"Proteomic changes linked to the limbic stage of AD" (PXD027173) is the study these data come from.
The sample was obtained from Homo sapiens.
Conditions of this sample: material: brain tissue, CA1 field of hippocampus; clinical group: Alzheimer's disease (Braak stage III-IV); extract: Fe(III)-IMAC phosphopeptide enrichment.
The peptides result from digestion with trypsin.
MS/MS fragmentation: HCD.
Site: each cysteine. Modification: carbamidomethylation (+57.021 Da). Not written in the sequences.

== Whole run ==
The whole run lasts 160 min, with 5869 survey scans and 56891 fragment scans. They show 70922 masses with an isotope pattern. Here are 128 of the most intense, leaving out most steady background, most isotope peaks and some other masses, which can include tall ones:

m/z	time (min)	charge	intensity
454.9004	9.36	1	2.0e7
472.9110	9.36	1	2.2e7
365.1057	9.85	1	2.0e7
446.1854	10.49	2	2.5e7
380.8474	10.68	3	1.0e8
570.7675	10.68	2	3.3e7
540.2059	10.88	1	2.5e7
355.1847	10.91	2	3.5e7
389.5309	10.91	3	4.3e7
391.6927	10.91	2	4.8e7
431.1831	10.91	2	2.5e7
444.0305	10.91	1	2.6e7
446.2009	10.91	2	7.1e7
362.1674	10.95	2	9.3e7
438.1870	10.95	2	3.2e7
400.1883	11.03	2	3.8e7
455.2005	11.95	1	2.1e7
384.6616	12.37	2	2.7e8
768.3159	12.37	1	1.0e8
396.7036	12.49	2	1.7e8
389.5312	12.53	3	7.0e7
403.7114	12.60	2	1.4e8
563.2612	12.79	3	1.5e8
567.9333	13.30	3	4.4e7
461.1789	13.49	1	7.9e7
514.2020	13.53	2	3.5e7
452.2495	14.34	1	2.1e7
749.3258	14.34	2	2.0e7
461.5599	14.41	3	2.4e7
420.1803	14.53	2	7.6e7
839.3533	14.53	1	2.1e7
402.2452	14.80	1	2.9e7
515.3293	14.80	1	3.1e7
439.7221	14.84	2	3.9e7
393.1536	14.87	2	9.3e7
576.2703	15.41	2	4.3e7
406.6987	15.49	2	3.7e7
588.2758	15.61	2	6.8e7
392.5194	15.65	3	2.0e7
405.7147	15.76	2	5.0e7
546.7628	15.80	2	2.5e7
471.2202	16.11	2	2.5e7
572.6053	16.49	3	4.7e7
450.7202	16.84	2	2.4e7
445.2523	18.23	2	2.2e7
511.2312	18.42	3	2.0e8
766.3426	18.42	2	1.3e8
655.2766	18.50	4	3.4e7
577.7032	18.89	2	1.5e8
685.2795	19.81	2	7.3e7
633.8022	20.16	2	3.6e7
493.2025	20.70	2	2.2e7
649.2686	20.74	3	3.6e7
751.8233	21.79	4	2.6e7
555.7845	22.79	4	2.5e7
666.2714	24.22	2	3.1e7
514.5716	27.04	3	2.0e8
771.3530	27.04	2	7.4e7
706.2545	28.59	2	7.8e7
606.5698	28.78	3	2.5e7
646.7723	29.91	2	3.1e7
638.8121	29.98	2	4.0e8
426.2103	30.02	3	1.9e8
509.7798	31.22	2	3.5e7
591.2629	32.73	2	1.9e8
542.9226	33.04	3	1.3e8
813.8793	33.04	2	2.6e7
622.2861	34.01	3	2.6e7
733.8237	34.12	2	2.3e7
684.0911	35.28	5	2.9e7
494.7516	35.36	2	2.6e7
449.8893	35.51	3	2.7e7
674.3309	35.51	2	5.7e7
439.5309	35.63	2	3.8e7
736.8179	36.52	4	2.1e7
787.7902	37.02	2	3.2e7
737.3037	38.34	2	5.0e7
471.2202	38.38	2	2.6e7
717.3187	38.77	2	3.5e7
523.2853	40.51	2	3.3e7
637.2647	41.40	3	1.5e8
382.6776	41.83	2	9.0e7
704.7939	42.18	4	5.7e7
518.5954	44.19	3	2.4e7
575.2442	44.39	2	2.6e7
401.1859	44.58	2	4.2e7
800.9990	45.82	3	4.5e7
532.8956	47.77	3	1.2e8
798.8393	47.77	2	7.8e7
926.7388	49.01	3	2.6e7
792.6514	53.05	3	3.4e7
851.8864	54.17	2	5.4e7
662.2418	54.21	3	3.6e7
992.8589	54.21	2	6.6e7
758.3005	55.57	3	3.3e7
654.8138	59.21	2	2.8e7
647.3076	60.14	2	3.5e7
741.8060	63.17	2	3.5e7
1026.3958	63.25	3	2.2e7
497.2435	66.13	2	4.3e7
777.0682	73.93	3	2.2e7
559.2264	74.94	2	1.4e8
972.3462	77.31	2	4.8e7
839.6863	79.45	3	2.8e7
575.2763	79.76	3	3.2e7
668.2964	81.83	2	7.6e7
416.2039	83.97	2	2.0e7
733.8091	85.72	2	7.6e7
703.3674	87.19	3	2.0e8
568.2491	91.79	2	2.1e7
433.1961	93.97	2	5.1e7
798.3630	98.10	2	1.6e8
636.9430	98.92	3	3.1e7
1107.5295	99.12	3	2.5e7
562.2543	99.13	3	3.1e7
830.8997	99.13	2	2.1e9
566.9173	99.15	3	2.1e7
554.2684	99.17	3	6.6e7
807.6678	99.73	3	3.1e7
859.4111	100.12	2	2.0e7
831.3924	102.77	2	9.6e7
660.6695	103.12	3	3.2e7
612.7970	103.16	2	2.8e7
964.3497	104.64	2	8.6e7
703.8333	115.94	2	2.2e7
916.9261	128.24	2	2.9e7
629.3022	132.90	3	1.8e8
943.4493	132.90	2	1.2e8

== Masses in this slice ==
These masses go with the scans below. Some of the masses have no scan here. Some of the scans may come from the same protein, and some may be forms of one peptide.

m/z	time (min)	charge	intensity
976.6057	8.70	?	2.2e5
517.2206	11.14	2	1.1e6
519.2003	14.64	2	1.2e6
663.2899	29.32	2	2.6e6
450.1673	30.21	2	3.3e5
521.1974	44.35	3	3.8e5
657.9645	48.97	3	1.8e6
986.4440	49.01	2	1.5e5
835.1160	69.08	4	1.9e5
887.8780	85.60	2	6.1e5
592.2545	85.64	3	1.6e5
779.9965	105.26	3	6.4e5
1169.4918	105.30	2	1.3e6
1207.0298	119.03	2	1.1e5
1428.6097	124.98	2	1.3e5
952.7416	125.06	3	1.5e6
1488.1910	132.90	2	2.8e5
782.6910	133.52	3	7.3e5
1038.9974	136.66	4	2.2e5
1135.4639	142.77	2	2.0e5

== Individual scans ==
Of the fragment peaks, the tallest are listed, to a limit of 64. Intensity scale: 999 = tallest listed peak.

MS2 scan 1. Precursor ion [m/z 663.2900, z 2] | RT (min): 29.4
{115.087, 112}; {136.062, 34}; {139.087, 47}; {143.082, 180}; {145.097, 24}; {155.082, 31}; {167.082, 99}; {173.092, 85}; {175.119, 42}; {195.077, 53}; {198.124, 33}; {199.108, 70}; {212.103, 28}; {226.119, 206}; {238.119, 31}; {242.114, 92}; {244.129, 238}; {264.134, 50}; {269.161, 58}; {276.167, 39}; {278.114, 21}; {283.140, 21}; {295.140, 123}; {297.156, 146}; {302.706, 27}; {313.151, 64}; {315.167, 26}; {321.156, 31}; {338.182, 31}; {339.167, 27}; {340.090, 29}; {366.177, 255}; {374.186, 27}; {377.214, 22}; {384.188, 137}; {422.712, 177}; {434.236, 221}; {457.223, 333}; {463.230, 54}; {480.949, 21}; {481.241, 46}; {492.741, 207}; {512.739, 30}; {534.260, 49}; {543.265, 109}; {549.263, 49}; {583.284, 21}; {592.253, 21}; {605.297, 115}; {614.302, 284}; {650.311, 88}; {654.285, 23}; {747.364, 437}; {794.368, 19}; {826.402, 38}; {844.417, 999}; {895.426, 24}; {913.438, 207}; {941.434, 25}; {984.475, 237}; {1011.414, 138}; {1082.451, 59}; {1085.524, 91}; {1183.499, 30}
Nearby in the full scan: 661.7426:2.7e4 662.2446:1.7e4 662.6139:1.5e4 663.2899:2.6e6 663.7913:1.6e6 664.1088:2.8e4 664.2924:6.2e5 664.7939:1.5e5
Marked peaks: 175.119: y1+, 276.167: y2+, 377.214: y3+, 434.236: y4+, 549.263: y5+, 650.311: y6+, 747.364: y7+, 374.186: y7++, 844.417: y8+, 422.712: y8++, 1011.414: y9+, 1082.451: y10+, 1183.499: y11+, 592.253: y11++, 143.082: b2+, 244.129: b3+, 315.167: b4+, 826.402: y8-H2O+, 913.438: y9-H3PO4+, 457.223: y9-H3PO4++, 984.475: y10-H3PO4+, 492.741: y10-H3PO4++, 1085.524: y11-H3PO4+, 543.265: y11-H3PO4++, 226.119: b3-H2O+, 297.156: b4-H2O+, 384.188: b5-H3PO4+, 481.241: b6-H3PO4+, 794.368: b9-H3PO4+, 115.087: a2+, 614.302: p-H3PO4++, 654.285: p-H2O++, 145.097: internal-AT-CO, 155.082: internal-AT-H2O, 173.092: internal-AT, 199.108: internal-PT, 340.090: internal-TAS(+79.97)
Candidate: AATAS(+79.97)PPTDGTTR, confident
Protein: Microtubule-associated protein 1A (MAP1A, P78559)

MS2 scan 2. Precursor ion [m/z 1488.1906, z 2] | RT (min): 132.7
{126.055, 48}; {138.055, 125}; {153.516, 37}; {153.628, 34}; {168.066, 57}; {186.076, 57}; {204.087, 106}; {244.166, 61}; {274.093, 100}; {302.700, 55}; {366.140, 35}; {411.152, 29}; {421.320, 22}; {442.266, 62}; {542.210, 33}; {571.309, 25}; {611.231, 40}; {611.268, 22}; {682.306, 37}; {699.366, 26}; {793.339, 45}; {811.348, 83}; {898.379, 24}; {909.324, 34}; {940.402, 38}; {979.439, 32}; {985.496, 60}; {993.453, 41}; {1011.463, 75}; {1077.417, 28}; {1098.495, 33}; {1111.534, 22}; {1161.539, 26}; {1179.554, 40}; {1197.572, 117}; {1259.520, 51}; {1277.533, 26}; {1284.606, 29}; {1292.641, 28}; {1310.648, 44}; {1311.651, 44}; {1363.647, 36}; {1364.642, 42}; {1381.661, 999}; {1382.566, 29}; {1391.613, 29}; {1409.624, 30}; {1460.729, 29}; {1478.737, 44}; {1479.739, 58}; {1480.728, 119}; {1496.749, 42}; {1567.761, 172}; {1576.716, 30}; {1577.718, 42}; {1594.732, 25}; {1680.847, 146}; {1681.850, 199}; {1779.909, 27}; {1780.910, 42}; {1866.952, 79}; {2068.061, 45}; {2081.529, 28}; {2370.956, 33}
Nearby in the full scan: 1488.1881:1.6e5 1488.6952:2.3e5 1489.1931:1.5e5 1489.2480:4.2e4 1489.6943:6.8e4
Marked peaks: 244.166: y2+, 442.266: y4+, 571.309: y5+, 699.366: y6+, 985.496: y9+, 1197.572: y11+, 1284.606: y12+, 1381.661: y13+, 1480.728: y14+, 1567.761: y15+, 1680.847: y16+, 1779.909: y17+, 1866.952: y18+, 909.324: b8+, 1594.732: b15+, 1363.647: y13-H2O+, 1364.642: y13-NH3+, 611.268: b6-H3PO4+, 682.306: b7-H3PO4+, 811.348: b8-H3PO4+, 898.379: b9-H3PO4+, 1011.463: b10-H3PO4+, 1098.495: b11-H3PO4+, 1277.533: b12-H2O+, 1310.648: b13-H3PO4+, 1496.749: b15-H3PO4+, 1576.716: b15-H2O+, 542.210: internal-PEDAE, 1311.651: b13-H3PO4+ M+1, 1577.718: b15-H2O+ M+1, 1681.850: y16+ M+1, 1780.910: y17+ M+1
Candidate: SLS(+79.97)PEDAESLSVLSVPSPDTANQEPTPK, tentative; S(+79.97)LSPEDAESLSVLSVPSPDTANQEPTPK, tentative
Same sequence; the site is what is uncertain.
Protein: Microtubule-associated protein 1A (MAP1A, P78559)

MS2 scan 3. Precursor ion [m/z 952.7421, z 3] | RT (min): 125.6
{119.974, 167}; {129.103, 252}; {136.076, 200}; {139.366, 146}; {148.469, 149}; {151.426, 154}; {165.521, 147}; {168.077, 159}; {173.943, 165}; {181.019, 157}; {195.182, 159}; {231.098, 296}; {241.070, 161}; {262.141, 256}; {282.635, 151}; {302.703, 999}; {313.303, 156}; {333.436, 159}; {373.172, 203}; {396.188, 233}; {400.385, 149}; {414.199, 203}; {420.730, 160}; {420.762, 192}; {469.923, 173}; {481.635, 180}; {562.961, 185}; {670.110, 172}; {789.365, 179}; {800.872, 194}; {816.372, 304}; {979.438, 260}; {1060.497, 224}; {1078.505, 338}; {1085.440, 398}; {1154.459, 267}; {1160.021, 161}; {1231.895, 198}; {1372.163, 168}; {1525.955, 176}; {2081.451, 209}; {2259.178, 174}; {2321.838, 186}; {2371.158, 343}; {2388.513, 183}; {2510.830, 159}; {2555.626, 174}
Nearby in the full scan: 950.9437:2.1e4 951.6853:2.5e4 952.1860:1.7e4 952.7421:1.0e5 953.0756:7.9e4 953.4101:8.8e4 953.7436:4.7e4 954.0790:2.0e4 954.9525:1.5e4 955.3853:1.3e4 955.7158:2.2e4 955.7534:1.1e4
Marked peaks: 262.141: y2+, 1085.440: y9+, 231.098: b2+, 816.372: b8+, 979.438: b9+, 1078.505: b10+, 129.103: y1-H2O+, 373.172: y3-H2O+, 789.365: y7-H3PO4+, 1154.459: y10-H3PO4+, 1060.497: b10-H2O+, 414.199: internal-QGLD, 136.076: immonium Y
Candidate: TEATQGLDYVPSAGTIS(+79.97)PTSS(+79.97)LEEDK, tentative; TEATQGLDYVPSAGTIS(+79.97)PTS(+79.97)SLEEDK, doubtful
Same sequence; the site is what is uncertain.
Protein: Microtubule-associated protein 1A (MAP1A, P78559)

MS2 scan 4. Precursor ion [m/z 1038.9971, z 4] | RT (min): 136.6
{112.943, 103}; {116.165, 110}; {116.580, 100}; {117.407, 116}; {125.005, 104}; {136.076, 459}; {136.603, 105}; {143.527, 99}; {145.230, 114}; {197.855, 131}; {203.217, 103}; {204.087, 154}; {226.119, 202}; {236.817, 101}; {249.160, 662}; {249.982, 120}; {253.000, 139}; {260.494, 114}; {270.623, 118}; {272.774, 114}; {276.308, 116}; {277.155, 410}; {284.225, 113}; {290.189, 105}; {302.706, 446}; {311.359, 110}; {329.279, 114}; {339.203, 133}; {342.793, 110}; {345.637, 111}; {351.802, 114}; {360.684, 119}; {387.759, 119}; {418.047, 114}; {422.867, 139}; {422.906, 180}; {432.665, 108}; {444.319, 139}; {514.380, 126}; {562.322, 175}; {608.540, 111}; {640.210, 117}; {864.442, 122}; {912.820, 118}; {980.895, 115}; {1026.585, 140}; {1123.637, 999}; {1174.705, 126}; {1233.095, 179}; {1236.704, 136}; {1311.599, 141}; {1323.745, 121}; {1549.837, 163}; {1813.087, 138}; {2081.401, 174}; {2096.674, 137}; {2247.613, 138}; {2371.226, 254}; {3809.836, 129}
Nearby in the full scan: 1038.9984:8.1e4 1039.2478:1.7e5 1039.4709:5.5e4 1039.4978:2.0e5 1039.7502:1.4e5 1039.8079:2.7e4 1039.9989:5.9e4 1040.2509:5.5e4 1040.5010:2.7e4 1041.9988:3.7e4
Marked peaks: 444.319: y4+, 1026.585: y10+, 1123.637: y11+, 562.322: y11++, 1323.745: y13+, 1549.837: y15+, 1233.095: y23++, 277.155: b2+, 249.160: a2+, 226.119: internal-PGA, 339.203: internal-LPGA, 136.076: immonium Y
Candidate: YLPGAITS(+79.97)PDEHILTPDSSFSKS(+79.97)PESLPGPALEDIAIK, doubtful; YLPGAITS(+79.97)PDEHILTPDSS(+79.97)FSKSPESLPGPALEDIAIK, doubtful; YLPGAITS(+79.97)PDEHILTPDSSFS(+79.97)KSPESLPGPALEDIAIK, doubtful; YLPGAITS(+79.97)PDEHILTPDS(+79.97)SFSKSPESLPGPALEDIAIK, doubtful
Same sequence; the site is what is uncertain.
Protein: Microtubule-associated protein 1A (MAP1A, P78559), if the peptide is right

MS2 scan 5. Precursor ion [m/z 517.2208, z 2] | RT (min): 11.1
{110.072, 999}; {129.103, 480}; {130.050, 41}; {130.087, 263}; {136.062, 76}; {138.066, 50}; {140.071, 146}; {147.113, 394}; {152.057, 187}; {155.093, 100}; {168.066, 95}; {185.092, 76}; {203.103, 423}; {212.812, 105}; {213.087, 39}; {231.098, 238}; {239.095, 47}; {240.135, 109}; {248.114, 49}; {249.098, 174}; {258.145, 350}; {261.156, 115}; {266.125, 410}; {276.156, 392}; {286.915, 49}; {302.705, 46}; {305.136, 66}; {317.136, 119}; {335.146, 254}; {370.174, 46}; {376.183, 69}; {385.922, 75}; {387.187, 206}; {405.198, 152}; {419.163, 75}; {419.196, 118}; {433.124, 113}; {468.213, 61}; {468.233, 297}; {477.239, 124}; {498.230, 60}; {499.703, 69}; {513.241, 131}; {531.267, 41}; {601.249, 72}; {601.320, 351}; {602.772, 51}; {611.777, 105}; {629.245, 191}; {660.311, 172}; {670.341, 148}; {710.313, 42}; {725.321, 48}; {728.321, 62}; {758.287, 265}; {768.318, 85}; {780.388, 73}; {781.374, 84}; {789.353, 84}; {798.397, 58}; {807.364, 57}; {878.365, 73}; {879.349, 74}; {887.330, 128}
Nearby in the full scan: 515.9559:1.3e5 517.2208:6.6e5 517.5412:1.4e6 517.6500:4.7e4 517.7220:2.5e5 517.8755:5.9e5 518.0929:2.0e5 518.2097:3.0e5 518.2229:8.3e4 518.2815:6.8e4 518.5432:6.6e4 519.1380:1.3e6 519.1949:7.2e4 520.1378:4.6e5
Marked peaks: 147.113: y1+, 276.156: y2+, 405.198: y3+, 601.320: y5+, 768.318: y6+, 266.125: b2+, 433.124: b3+, 629.245: b5+, 758.287: b6+, 887.330: b7+, 129.103: y1-H2O+, 130.087: y1-NH3+, 258.145: y2-H2O+, 387.187: y3-H2O+, 670.341: y6-H3PO4+, 798.397: y7-H3PO4+, 878.365: y7-H2O+, 879.349: y7-NH3+, 248.114: b2-H2O+, 249.098: b2-NH3+, 335.146: b3-H3PO4+, 531.267: b5-H3PO4+, 660.311: b6-H3PO4+, 789.353: b7-H3PO4+, 601.249: a5+, 468.233: p-H3PO4++, 110.072: immonium H
Candidate: HQS(+79.97)PVEEK, confident
Protein: Microtubule-associated protein 1A (MAP1A, P78559)

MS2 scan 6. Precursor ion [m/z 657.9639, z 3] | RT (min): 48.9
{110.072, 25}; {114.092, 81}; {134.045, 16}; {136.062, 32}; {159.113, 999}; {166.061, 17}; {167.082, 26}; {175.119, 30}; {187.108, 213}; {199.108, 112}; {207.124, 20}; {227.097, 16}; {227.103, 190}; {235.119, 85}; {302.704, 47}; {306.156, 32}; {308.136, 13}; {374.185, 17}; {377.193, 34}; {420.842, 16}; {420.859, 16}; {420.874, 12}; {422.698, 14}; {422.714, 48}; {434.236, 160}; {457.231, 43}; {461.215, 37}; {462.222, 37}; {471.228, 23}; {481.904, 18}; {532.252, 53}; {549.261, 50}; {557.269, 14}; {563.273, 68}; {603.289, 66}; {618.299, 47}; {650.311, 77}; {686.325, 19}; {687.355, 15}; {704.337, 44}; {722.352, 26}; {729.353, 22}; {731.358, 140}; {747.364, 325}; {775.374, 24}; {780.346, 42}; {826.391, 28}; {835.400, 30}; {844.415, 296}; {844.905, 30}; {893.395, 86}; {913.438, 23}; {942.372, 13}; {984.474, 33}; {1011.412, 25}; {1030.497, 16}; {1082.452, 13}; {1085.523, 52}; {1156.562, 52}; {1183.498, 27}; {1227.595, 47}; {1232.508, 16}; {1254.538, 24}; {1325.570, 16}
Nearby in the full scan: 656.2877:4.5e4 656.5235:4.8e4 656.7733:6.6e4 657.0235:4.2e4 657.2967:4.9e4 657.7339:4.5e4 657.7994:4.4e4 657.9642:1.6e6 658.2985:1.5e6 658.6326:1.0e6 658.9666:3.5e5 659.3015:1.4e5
Against scan 1, this peptide measures about 646.30 Da heavier. Recurring here: that scan's y6+, y7+, y7++, y8+, y8++, y9+, y10+ and y11+.
Marked peaks: 175.119: y1+, 434.236: y4+, 549.261: y5+, 650.311: y6+, 747.364: y7+, 374.185: y7++, 844.415: y8+, 422.714: y8++, 1011.412: y9+, 1082.452: y10+, 1183.498: y11+, 1254.538: y12+, 1325.570: y13+, 780.346: y15++, 893.395: y17++, 187.108: b2+, 729.353: y7-H2O+, 913.438: y9-H3PO4+, 984.474: y10-H3PO4+, 1085.523: y11-H3PO4+, 1156.562: y12-H3PO4+, 1227.595: y13-H3PO4+, 731.358: y15-H3PO4++, 1030.497: b11-H3PO4+, 159.113: a2+, 199.108: internal-PT, 207.124: internal-PH-CO, 227.103: internal-PE, 235.119: internal-PH, 306.156: internal-PHA, 377.193: internal-PHAA, 461.215: internal-PEPH, 532.252: internal-PEPHA, 603.289: internal-PEPHAA, 110.072: immonium H
Candidate: SVPEPHAATAS(+79.97)PPTDGTTR, confident
Protein: Microtubule-associated protein 1A (MAP1A, P78559)

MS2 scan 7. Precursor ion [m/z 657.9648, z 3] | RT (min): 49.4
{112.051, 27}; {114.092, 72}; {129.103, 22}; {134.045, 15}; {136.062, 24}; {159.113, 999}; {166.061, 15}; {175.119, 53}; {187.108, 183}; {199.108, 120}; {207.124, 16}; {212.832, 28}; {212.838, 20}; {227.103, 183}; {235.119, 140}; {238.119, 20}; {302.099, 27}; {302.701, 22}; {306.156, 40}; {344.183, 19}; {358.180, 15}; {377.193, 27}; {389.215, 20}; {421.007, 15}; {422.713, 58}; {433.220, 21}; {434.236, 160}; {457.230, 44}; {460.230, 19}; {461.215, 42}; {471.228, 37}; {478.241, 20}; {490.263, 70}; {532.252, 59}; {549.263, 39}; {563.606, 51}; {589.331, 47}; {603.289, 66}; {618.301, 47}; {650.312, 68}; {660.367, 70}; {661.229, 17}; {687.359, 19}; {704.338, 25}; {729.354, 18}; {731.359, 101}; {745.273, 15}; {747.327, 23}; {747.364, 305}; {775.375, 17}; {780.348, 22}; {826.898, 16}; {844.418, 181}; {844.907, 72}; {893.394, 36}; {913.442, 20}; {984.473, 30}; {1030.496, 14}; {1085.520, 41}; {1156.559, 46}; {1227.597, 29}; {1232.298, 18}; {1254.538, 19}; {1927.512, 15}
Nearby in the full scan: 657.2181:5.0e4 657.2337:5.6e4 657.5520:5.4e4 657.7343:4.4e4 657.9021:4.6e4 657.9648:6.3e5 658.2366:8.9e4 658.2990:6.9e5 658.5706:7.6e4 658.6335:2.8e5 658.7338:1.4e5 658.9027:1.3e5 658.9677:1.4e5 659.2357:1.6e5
Same precursor as scan 6. Shared peaks include that scan's y5+, y6+, y7+, y8+, y8++, y12+, y15++ and y17++.
Marked peaks: 175.119: y1+, 434.236: y4+, 549.263: y5+, 650.312: y6+, 747.364: y7+, 844.418: y8+, 422.713: y8++, 1254.538: y12+, 780.348: y15++, 893.394: y17++, 187.108: b2+, 729.354: y7-H2O+, 913.442: y9-H3PO4+, 984.473: y10-H3PO4+, 1085.520: y11-H3PO4+, 1156.559: y12-H3PO4+, 1227.597: y13-H3PO4+, 731.359: y15-H3PO4++, 1030.496: b11-H3PO4+, 159.113: a2+, 199.108: internal-PT, 207.124: internal-PH-CO, 227.103: internal-PE, 235.119: internal-PH, 306.156: internal-PHA, 377.193: internal-PHAA, 461.215: internal-PEPH, 478.241: internal-PHAAT, 532.252: internal-PEPHA, 603.289: internal-PEPHAA
Candidate: SVPEPHAATAS(+79.97)PPTDGTTR, confident
Protein: Microtubule-associated protein 1A (MAP1A, P78559)

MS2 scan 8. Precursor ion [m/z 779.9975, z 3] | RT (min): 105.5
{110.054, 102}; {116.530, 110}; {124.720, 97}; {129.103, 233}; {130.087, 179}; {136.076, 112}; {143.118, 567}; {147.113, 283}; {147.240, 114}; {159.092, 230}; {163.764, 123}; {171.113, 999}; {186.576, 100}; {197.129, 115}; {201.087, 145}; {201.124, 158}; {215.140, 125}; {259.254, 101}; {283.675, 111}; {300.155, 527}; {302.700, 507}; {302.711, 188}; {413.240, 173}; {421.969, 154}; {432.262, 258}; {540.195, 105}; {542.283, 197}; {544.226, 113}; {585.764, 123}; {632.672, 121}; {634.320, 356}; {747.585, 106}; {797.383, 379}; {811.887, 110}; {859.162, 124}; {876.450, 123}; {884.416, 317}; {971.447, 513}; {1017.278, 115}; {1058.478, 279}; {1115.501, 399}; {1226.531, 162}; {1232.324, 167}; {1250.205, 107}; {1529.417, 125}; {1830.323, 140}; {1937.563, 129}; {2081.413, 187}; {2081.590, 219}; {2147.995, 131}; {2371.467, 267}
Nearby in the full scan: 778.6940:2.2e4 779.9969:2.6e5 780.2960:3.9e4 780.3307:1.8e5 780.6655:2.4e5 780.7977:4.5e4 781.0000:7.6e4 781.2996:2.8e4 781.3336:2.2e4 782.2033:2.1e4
Marked peaks: 147.113: y1+, 432.262: y3+, 634.320: y5+, 797.383: y6+, 884.416: y7+, 971.447: y8+, 1058.478: y9+, 1115.501: y10+, 171.113: b2+, 300.155: b3+, 413.240: b4+, 542.283: b5+, 129.103: y1-H2O+, 130.087: y1-NH3+, 1226.531: y11-NH3+, 143.118: a2+, 201.087: internal-AE, 136.076: immonium Y, 159.092: immonium W
Candidate: VAELEEEQS(+79.97)QGSSSYSDWVK, confident
Protein: Microtubule-associated protein 1A (MAP1A, P78559)

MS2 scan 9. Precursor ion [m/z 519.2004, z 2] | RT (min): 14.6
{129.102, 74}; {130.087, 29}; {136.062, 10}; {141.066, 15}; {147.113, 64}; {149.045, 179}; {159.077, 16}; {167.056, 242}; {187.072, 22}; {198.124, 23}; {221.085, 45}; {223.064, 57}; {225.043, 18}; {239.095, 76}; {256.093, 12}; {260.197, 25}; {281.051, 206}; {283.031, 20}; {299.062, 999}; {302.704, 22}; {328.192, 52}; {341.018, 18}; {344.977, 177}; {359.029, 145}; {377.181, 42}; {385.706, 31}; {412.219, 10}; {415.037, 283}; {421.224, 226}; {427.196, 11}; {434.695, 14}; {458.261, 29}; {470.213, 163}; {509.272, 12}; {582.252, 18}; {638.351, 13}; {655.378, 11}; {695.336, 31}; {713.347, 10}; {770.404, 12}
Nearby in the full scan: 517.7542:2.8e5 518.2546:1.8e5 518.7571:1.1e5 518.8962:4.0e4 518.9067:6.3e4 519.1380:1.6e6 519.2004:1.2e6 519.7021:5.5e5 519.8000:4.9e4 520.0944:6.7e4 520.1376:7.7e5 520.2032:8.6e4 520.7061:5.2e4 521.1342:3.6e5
Marked peaks: 147.113: y1+, 260.197: y2+, 427.196: y3+, 187.072: b2+, 129.102: y1-H2O+, 130.087: y1-NH3+, 458.261: y4-H3PO4+, 377.181: y6-H3PO4++, 434.695: y7-H3PO4++, 256.093: b3-H3PO4+, 159.077: a2+, 470.213: p-H3PO4++
Candidate: ADS(+79.97)KES(+79.97)LK, fairly confident
Protein: Microtubule-associated protein 1A (MAP1A, P78559)

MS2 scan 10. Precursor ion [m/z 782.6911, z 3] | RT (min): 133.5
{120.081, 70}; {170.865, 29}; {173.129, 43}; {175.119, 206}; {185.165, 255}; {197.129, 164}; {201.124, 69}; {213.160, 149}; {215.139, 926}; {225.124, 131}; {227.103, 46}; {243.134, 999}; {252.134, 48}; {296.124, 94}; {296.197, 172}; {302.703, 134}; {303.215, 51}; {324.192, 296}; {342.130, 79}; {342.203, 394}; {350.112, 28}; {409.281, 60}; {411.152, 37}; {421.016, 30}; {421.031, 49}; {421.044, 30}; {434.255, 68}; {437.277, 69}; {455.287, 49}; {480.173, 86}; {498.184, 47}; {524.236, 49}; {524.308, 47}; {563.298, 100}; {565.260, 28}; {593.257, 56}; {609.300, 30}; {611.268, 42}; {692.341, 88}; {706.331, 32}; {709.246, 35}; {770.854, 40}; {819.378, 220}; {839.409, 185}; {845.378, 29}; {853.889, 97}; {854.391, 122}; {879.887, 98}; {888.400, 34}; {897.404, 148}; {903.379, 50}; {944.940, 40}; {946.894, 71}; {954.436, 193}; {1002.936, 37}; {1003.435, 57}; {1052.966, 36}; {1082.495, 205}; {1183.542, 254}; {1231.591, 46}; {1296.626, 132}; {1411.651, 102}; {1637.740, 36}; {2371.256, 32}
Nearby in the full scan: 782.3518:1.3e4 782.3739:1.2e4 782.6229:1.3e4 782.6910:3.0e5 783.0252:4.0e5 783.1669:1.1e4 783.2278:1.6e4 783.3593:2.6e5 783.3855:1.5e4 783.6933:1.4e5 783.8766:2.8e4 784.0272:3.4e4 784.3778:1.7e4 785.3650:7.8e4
Marked peaks: 175.119: y1+, 303.215: y2+, 434.255: y3+, 563.298: y4+, 692.341: y5+, 839.409: y6+, 954.436: y7+, 1082.495: y8+, 1183.542: y9+, 1296.626: y10+, 1411.651: y11+, 706.331: y11++, 770.854: y12++, 1637.740: y13+, 819.378: y13++, 1002.936: y16++, 243.134: b2+, 342.203: b3+, 455.287: b4+, 853.889: y14-H3PO4++, 897.404: y15-H3PO4++, 225.124: b2-H2O+, 324.192: b3-H2O+, 437.277: b4-H2O+, 524.308: b5-H2O+, 215.139: a2+, 173.129: internal-LS-CO, 185.165: internal-LV-CO, 201.124: internal-LS, 213.160: internal-LV, 227.103: internal-PE, 342.130: internal-PED, 120.081: immonium F, 854.391: y14-H3PO4++ M+1, 1003.435: y16++ M+1
Candidate: ELVLSS(+79.97)PEDLTQDFEEMKR, confident
Protein: Microtubule-associated protein 1A (MAP1A, P78559)

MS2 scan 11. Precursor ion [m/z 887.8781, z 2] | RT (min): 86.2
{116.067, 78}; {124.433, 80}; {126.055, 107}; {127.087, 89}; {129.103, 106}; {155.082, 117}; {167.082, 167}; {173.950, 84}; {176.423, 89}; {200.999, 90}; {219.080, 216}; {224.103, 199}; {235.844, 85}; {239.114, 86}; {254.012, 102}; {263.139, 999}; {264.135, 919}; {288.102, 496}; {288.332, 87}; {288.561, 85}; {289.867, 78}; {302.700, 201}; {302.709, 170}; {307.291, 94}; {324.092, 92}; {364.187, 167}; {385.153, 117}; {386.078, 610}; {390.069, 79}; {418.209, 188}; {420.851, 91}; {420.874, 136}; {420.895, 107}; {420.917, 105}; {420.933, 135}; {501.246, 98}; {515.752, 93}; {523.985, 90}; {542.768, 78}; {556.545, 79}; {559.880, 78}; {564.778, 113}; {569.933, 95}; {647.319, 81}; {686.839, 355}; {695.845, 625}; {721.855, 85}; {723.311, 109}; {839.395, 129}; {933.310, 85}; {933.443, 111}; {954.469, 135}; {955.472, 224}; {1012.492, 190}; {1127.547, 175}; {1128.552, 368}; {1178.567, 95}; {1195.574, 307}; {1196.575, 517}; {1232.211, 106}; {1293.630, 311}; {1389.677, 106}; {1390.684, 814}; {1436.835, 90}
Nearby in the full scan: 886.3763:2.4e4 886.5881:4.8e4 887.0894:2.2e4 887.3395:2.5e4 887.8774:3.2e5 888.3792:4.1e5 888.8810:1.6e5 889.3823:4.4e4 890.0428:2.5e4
Marked peaks: 263.139: y2+, 364.187: y3+, 501.246: y4+, 954.469: y9+, 1195.574: y12+, 1389.677: y14+, 219.080: b2+, 386.078: b3+, 155.082: b2-CH4SO+, 288.102: b3-H3PO4+, 385.153: b4-H3PO4+, 723.311: b8-H3PO4+
Candidate: M(+15.99)AS(+79.97)PPPSGPPSATHTPF, confident
Protein: Microtubule-associated protein 1A (MAP1A, P78559)

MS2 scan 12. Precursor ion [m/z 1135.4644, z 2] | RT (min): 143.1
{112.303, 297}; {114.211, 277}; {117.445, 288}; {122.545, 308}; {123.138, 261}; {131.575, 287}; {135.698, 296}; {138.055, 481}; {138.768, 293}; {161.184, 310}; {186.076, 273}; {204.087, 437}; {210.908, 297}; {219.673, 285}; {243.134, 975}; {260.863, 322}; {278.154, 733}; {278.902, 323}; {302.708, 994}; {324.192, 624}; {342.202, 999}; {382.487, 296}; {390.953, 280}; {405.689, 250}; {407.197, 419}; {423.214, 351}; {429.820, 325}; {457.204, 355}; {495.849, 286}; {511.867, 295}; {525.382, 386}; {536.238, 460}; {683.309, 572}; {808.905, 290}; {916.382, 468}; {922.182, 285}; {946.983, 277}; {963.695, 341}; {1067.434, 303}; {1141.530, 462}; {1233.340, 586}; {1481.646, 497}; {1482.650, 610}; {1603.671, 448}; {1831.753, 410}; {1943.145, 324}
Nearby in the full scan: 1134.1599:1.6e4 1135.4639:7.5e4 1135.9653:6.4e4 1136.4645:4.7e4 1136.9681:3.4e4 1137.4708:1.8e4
Marked peaks: 278.154: y2+, 407.197: y3+, 536.238: y4+, 683.309: y5+, 1481.646: y12+, 243.134: b2+, 342.202: b3+, 324.192: b3-H2O+, 1482.650: y12+ M+1
Candidate: ELVLS(+79.97)S(+79.97)PEDLTQDFEEMK, fairly confident
Protein: Microtubule-associated protein 1A (MAP1A, P78559)

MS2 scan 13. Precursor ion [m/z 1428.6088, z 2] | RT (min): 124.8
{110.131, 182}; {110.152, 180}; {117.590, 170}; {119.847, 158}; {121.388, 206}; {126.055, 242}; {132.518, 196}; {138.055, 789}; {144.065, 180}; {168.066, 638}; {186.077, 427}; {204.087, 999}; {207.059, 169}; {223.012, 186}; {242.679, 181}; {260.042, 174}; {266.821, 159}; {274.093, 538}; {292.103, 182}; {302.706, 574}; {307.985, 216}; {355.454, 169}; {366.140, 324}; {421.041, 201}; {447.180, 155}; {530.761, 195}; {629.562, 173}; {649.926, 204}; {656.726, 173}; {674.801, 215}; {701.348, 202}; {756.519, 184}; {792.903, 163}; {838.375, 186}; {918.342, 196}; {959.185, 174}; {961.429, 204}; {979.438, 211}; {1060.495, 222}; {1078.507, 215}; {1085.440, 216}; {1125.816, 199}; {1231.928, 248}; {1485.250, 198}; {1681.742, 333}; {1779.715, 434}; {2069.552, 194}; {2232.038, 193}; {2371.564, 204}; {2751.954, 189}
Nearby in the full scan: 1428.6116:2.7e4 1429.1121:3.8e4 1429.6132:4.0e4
Marked peaks: 1085.440: y9+, 701.348: b7+, 979.438: b9+, 1078.507: b10+, 961.429: b9-H2O+, 1060.495: b10-H2O+
Candidate: TEATQGLDYVPSAGTIS(+79.97)PTSS(+79.97)LEEDK, doubtful; TEATQGLDYVPSAGTIS(+79.97)PTS(+79.97)SLEEDK, doubtful; TEATQGLDYVPS(+79.97)AGTISPTSS(+79.97)LEEDK, doubtful
Same sequence; the site is what is uncertain.
Protein: Microtubule-associated protein 1A (MAP1A, P78559), if the peptide is right

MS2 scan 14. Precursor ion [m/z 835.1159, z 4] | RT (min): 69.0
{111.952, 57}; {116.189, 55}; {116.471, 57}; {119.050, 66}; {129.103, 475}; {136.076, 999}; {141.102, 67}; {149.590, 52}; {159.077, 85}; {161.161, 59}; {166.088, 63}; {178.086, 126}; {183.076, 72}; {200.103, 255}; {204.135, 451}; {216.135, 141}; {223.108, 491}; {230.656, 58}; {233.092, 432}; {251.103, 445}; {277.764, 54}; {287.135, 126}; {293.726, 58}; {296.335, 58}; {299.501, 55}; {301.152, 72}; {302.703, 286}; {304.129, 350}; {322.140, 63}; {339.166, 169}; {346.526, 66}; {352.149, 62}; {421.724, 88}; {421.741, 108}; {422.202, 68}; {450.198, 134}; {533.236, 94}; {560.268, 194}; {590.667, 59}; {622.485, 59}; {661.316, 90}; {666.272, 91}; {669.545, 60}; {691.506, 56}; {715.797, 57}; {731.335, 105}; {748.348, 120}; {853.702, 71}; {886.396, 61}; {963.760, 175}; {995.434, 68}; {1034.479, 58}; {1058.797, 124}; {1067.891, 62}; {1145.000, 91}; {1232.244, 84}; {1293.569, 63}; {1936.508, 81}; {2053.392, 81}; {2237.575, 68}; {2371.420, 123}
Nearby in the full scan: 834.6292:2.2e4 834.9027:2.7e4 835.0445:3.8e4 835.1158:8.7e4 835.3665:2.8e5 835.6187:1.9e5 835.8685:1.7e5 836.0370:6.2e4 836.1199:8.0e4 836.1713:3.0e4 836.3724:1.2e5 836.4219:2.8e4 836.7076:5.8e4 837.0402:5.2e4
Marked peaks: 204.135: y2+, 560.268: y6+, 661.316: y7+, 748.348: y8+, 1293.569: y13+, 731.335: y15++, 853.702: y24+++, 1058.797: y30+++, 251.103: b2+, 322.140: b3+, 450.198: b4+, 666.272: b6+, 995.434: b9+, 129.103: y1-H2O+, 301.152: y3-H2O+, 233.092: b2-H2O+, 304.129: b3-H2O+, 533.236: b5-H2O+, 223.108: a2+, 422.202: a4+, 159.077: internal-SA, 200.103: internal-AQ, 216.135: internal-KS, 287.135: internal-SAQ, 136.076: immonium Y
Candidate: YSAQTDITDDS(+79.97)LDRKSPASSFSHSTPSGN(+0.98)GK, fairly confident
Protein: Microtubule-associated protein 1A (MAP1A, P78559)

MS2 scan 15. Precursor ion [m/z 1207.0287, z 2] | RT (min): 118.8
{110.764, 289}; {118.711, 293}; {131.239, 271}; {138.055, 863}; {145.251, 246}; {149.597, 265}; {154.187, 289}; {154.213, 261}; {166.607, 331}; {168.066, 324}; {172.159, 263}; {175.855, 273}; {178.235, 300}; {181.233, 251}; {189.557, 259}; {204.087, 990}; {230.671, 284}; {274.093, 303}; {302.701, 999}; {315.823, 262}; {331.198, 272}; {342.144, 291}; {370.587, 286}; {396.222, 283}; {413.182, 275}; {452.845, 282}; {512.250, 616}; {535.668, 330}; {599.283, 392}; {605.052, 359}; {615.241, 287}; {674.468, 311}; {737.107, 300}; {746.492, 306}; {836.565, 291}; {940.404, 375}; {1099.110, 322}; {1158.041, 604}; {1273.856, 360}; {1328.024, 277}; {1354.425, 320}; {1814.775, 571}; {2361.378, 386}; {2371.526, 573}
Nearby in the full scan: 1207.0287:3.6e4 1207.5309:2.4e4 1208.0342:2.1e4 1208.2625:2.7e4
Marked peaks: 331.198: y3+, 413.182: b3+, 512.250: b4+, 599.283: b5+, 940.404: b8+
Candidate: WPEVSPEDTQSLSLSEES(+79.97)PSK picked at isotope +1, doubtful
Protein: Microtubule-associated protein 1A (MAP1A, P78559), if the peptide is right

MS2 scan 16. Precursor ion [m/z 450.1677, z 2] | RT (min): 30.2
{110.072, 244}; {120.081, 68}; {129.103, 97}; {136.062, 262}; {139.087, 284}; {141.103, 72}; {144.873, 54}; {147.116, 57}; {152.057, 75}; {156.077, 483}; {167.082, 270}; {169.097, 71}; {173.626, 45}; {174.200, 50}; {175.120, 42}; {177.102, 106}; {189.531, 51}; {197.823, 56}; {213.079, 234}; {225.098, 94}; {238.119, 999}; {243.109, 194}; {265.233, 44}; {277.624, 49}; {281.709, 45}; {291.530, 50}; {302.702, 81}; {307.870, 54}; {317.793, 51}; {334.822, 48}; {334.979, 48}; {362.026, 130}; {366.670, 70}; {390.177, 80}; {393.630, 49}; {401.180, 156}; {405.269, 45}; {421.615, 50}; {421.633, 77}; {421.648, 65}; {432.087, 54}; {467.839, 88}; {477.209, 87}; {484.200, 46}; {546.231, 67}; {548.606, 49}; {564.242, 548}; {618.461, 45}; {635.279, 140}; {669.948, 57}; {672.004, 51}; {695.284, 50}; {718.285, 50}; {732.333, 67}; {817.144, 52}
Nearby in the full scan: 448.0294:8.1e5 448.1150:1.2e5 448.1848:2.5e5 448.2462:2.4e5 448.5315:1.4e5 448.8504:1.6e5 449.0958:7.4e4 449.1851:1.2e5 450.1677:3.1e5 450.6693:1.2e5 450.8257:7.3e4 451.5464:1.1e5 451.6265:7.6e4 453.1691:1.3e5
Marked peaks: 156.077: y1+, 243.109: y2+, 390.177: y3+, 477.209: y4+, 564.242: y5+, 635.279: y6+, 732.333: y7+, 366.670: y7++, 225.098: y2-H2O+, 546.231: y5-H2O+, 167.082: b2-H3PO4+, 238.119: b3-H3PO4+, 401.180: p-H3PO4++, 141.103: internal-PA-CO, 169.097: internal-PA, 110.072: immonium H, 120.081: immonium F
Candidate: S(+79.97)PASSFSH, confident
Protein: Microtubule-associated protein 1A (MAP1A, P78559)

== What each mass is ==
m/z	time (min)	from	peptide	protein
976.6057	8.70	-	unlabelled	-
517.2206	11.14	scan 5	HQS(+79.97)PVEEK	MAP1A
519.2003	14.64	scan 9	ADS(+79.97)KES(+79.97)LK	MAP1A
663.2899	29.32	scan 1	AATAS(+79.97)PPTDGTTR	MAP1A
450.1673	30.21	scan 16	S(+79.97)PASSFSH	MAP1A
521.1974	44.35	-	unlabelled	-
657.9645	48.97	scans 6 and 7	SVPEPHAATAS(+79.97)PPTDGTTR	MAP1A
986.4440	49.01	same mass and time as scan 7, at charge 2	SVPEPHAATAS(+79.97)PPTDGTTR	MAP1A
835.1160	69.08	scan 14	YSAQTDITDDS(+79.97)LDRKSPASSFSHSTPSGN(+0.98)GK	MAP1A
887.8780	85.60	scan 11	M(+15.99)AS(+79.97)PPPSGPPSATHTPF	MAP1A
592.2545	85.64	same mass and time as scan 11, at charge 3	M(+15.99)AS(+79.97)PPPSGPPSATHTPF	MAP1A
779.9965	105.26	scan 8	VAELEEEQS(+79.97)QGSSSYSDWVK	MAP1A
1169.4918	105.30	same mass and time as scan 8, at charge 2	VAELEEEQS(+79.97)QGSSSYSDWVK	MAP1A
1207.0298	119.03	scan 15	WPEVSPEDTQSLSLSEES(+79.97)PSK picked at isotope +1 (only a guess)	MAP1A, if the peptide is right
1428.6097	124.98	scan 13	TEATQGLDYVPSAGTIS(+79.97)PTSS(+79.97)LEEDK (only a guess)	MAP1A, if the peptide is right
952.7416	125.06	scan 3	TEATQGLDYVPSAGTIS(+79.97)PTSS(+79.97)LEEDK (site uncertain)	MAP1A
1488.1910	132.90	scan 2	SLS(+79.97)PEDAESLSVLSVPSPDTANQEPTPK (site uncertain)	MAP1A
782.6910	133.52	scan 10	ELVLSS(+79.97)PEDLTQDFEEMKR	MAP1A
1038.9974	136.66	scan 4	YLPGAITS(+79.97)PDEHILTPDSSFSKS(+79.97)PESLPGPALEDIAIK (only a guess)	MAP1A, if the peptide is right
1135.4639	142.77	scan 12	ELVLS(+79.97)S(+79.97)PEDLTQDFEEMK	MAP1A

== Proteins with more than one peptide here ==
- Scans 1, 2, 3, 5, 6, 7, 8, 9, 10, 11, 12, 14 and 16: 12 peptides of Microtubule-associated protein 1A (MAP1A, P78559). These scans cover residues 106-125, 317-324, 522-540, 880-905, 994-1018, 1144-1171 and 1254-1303 of its 2803 residues. Scans 4, 13 and 15 may belong here too.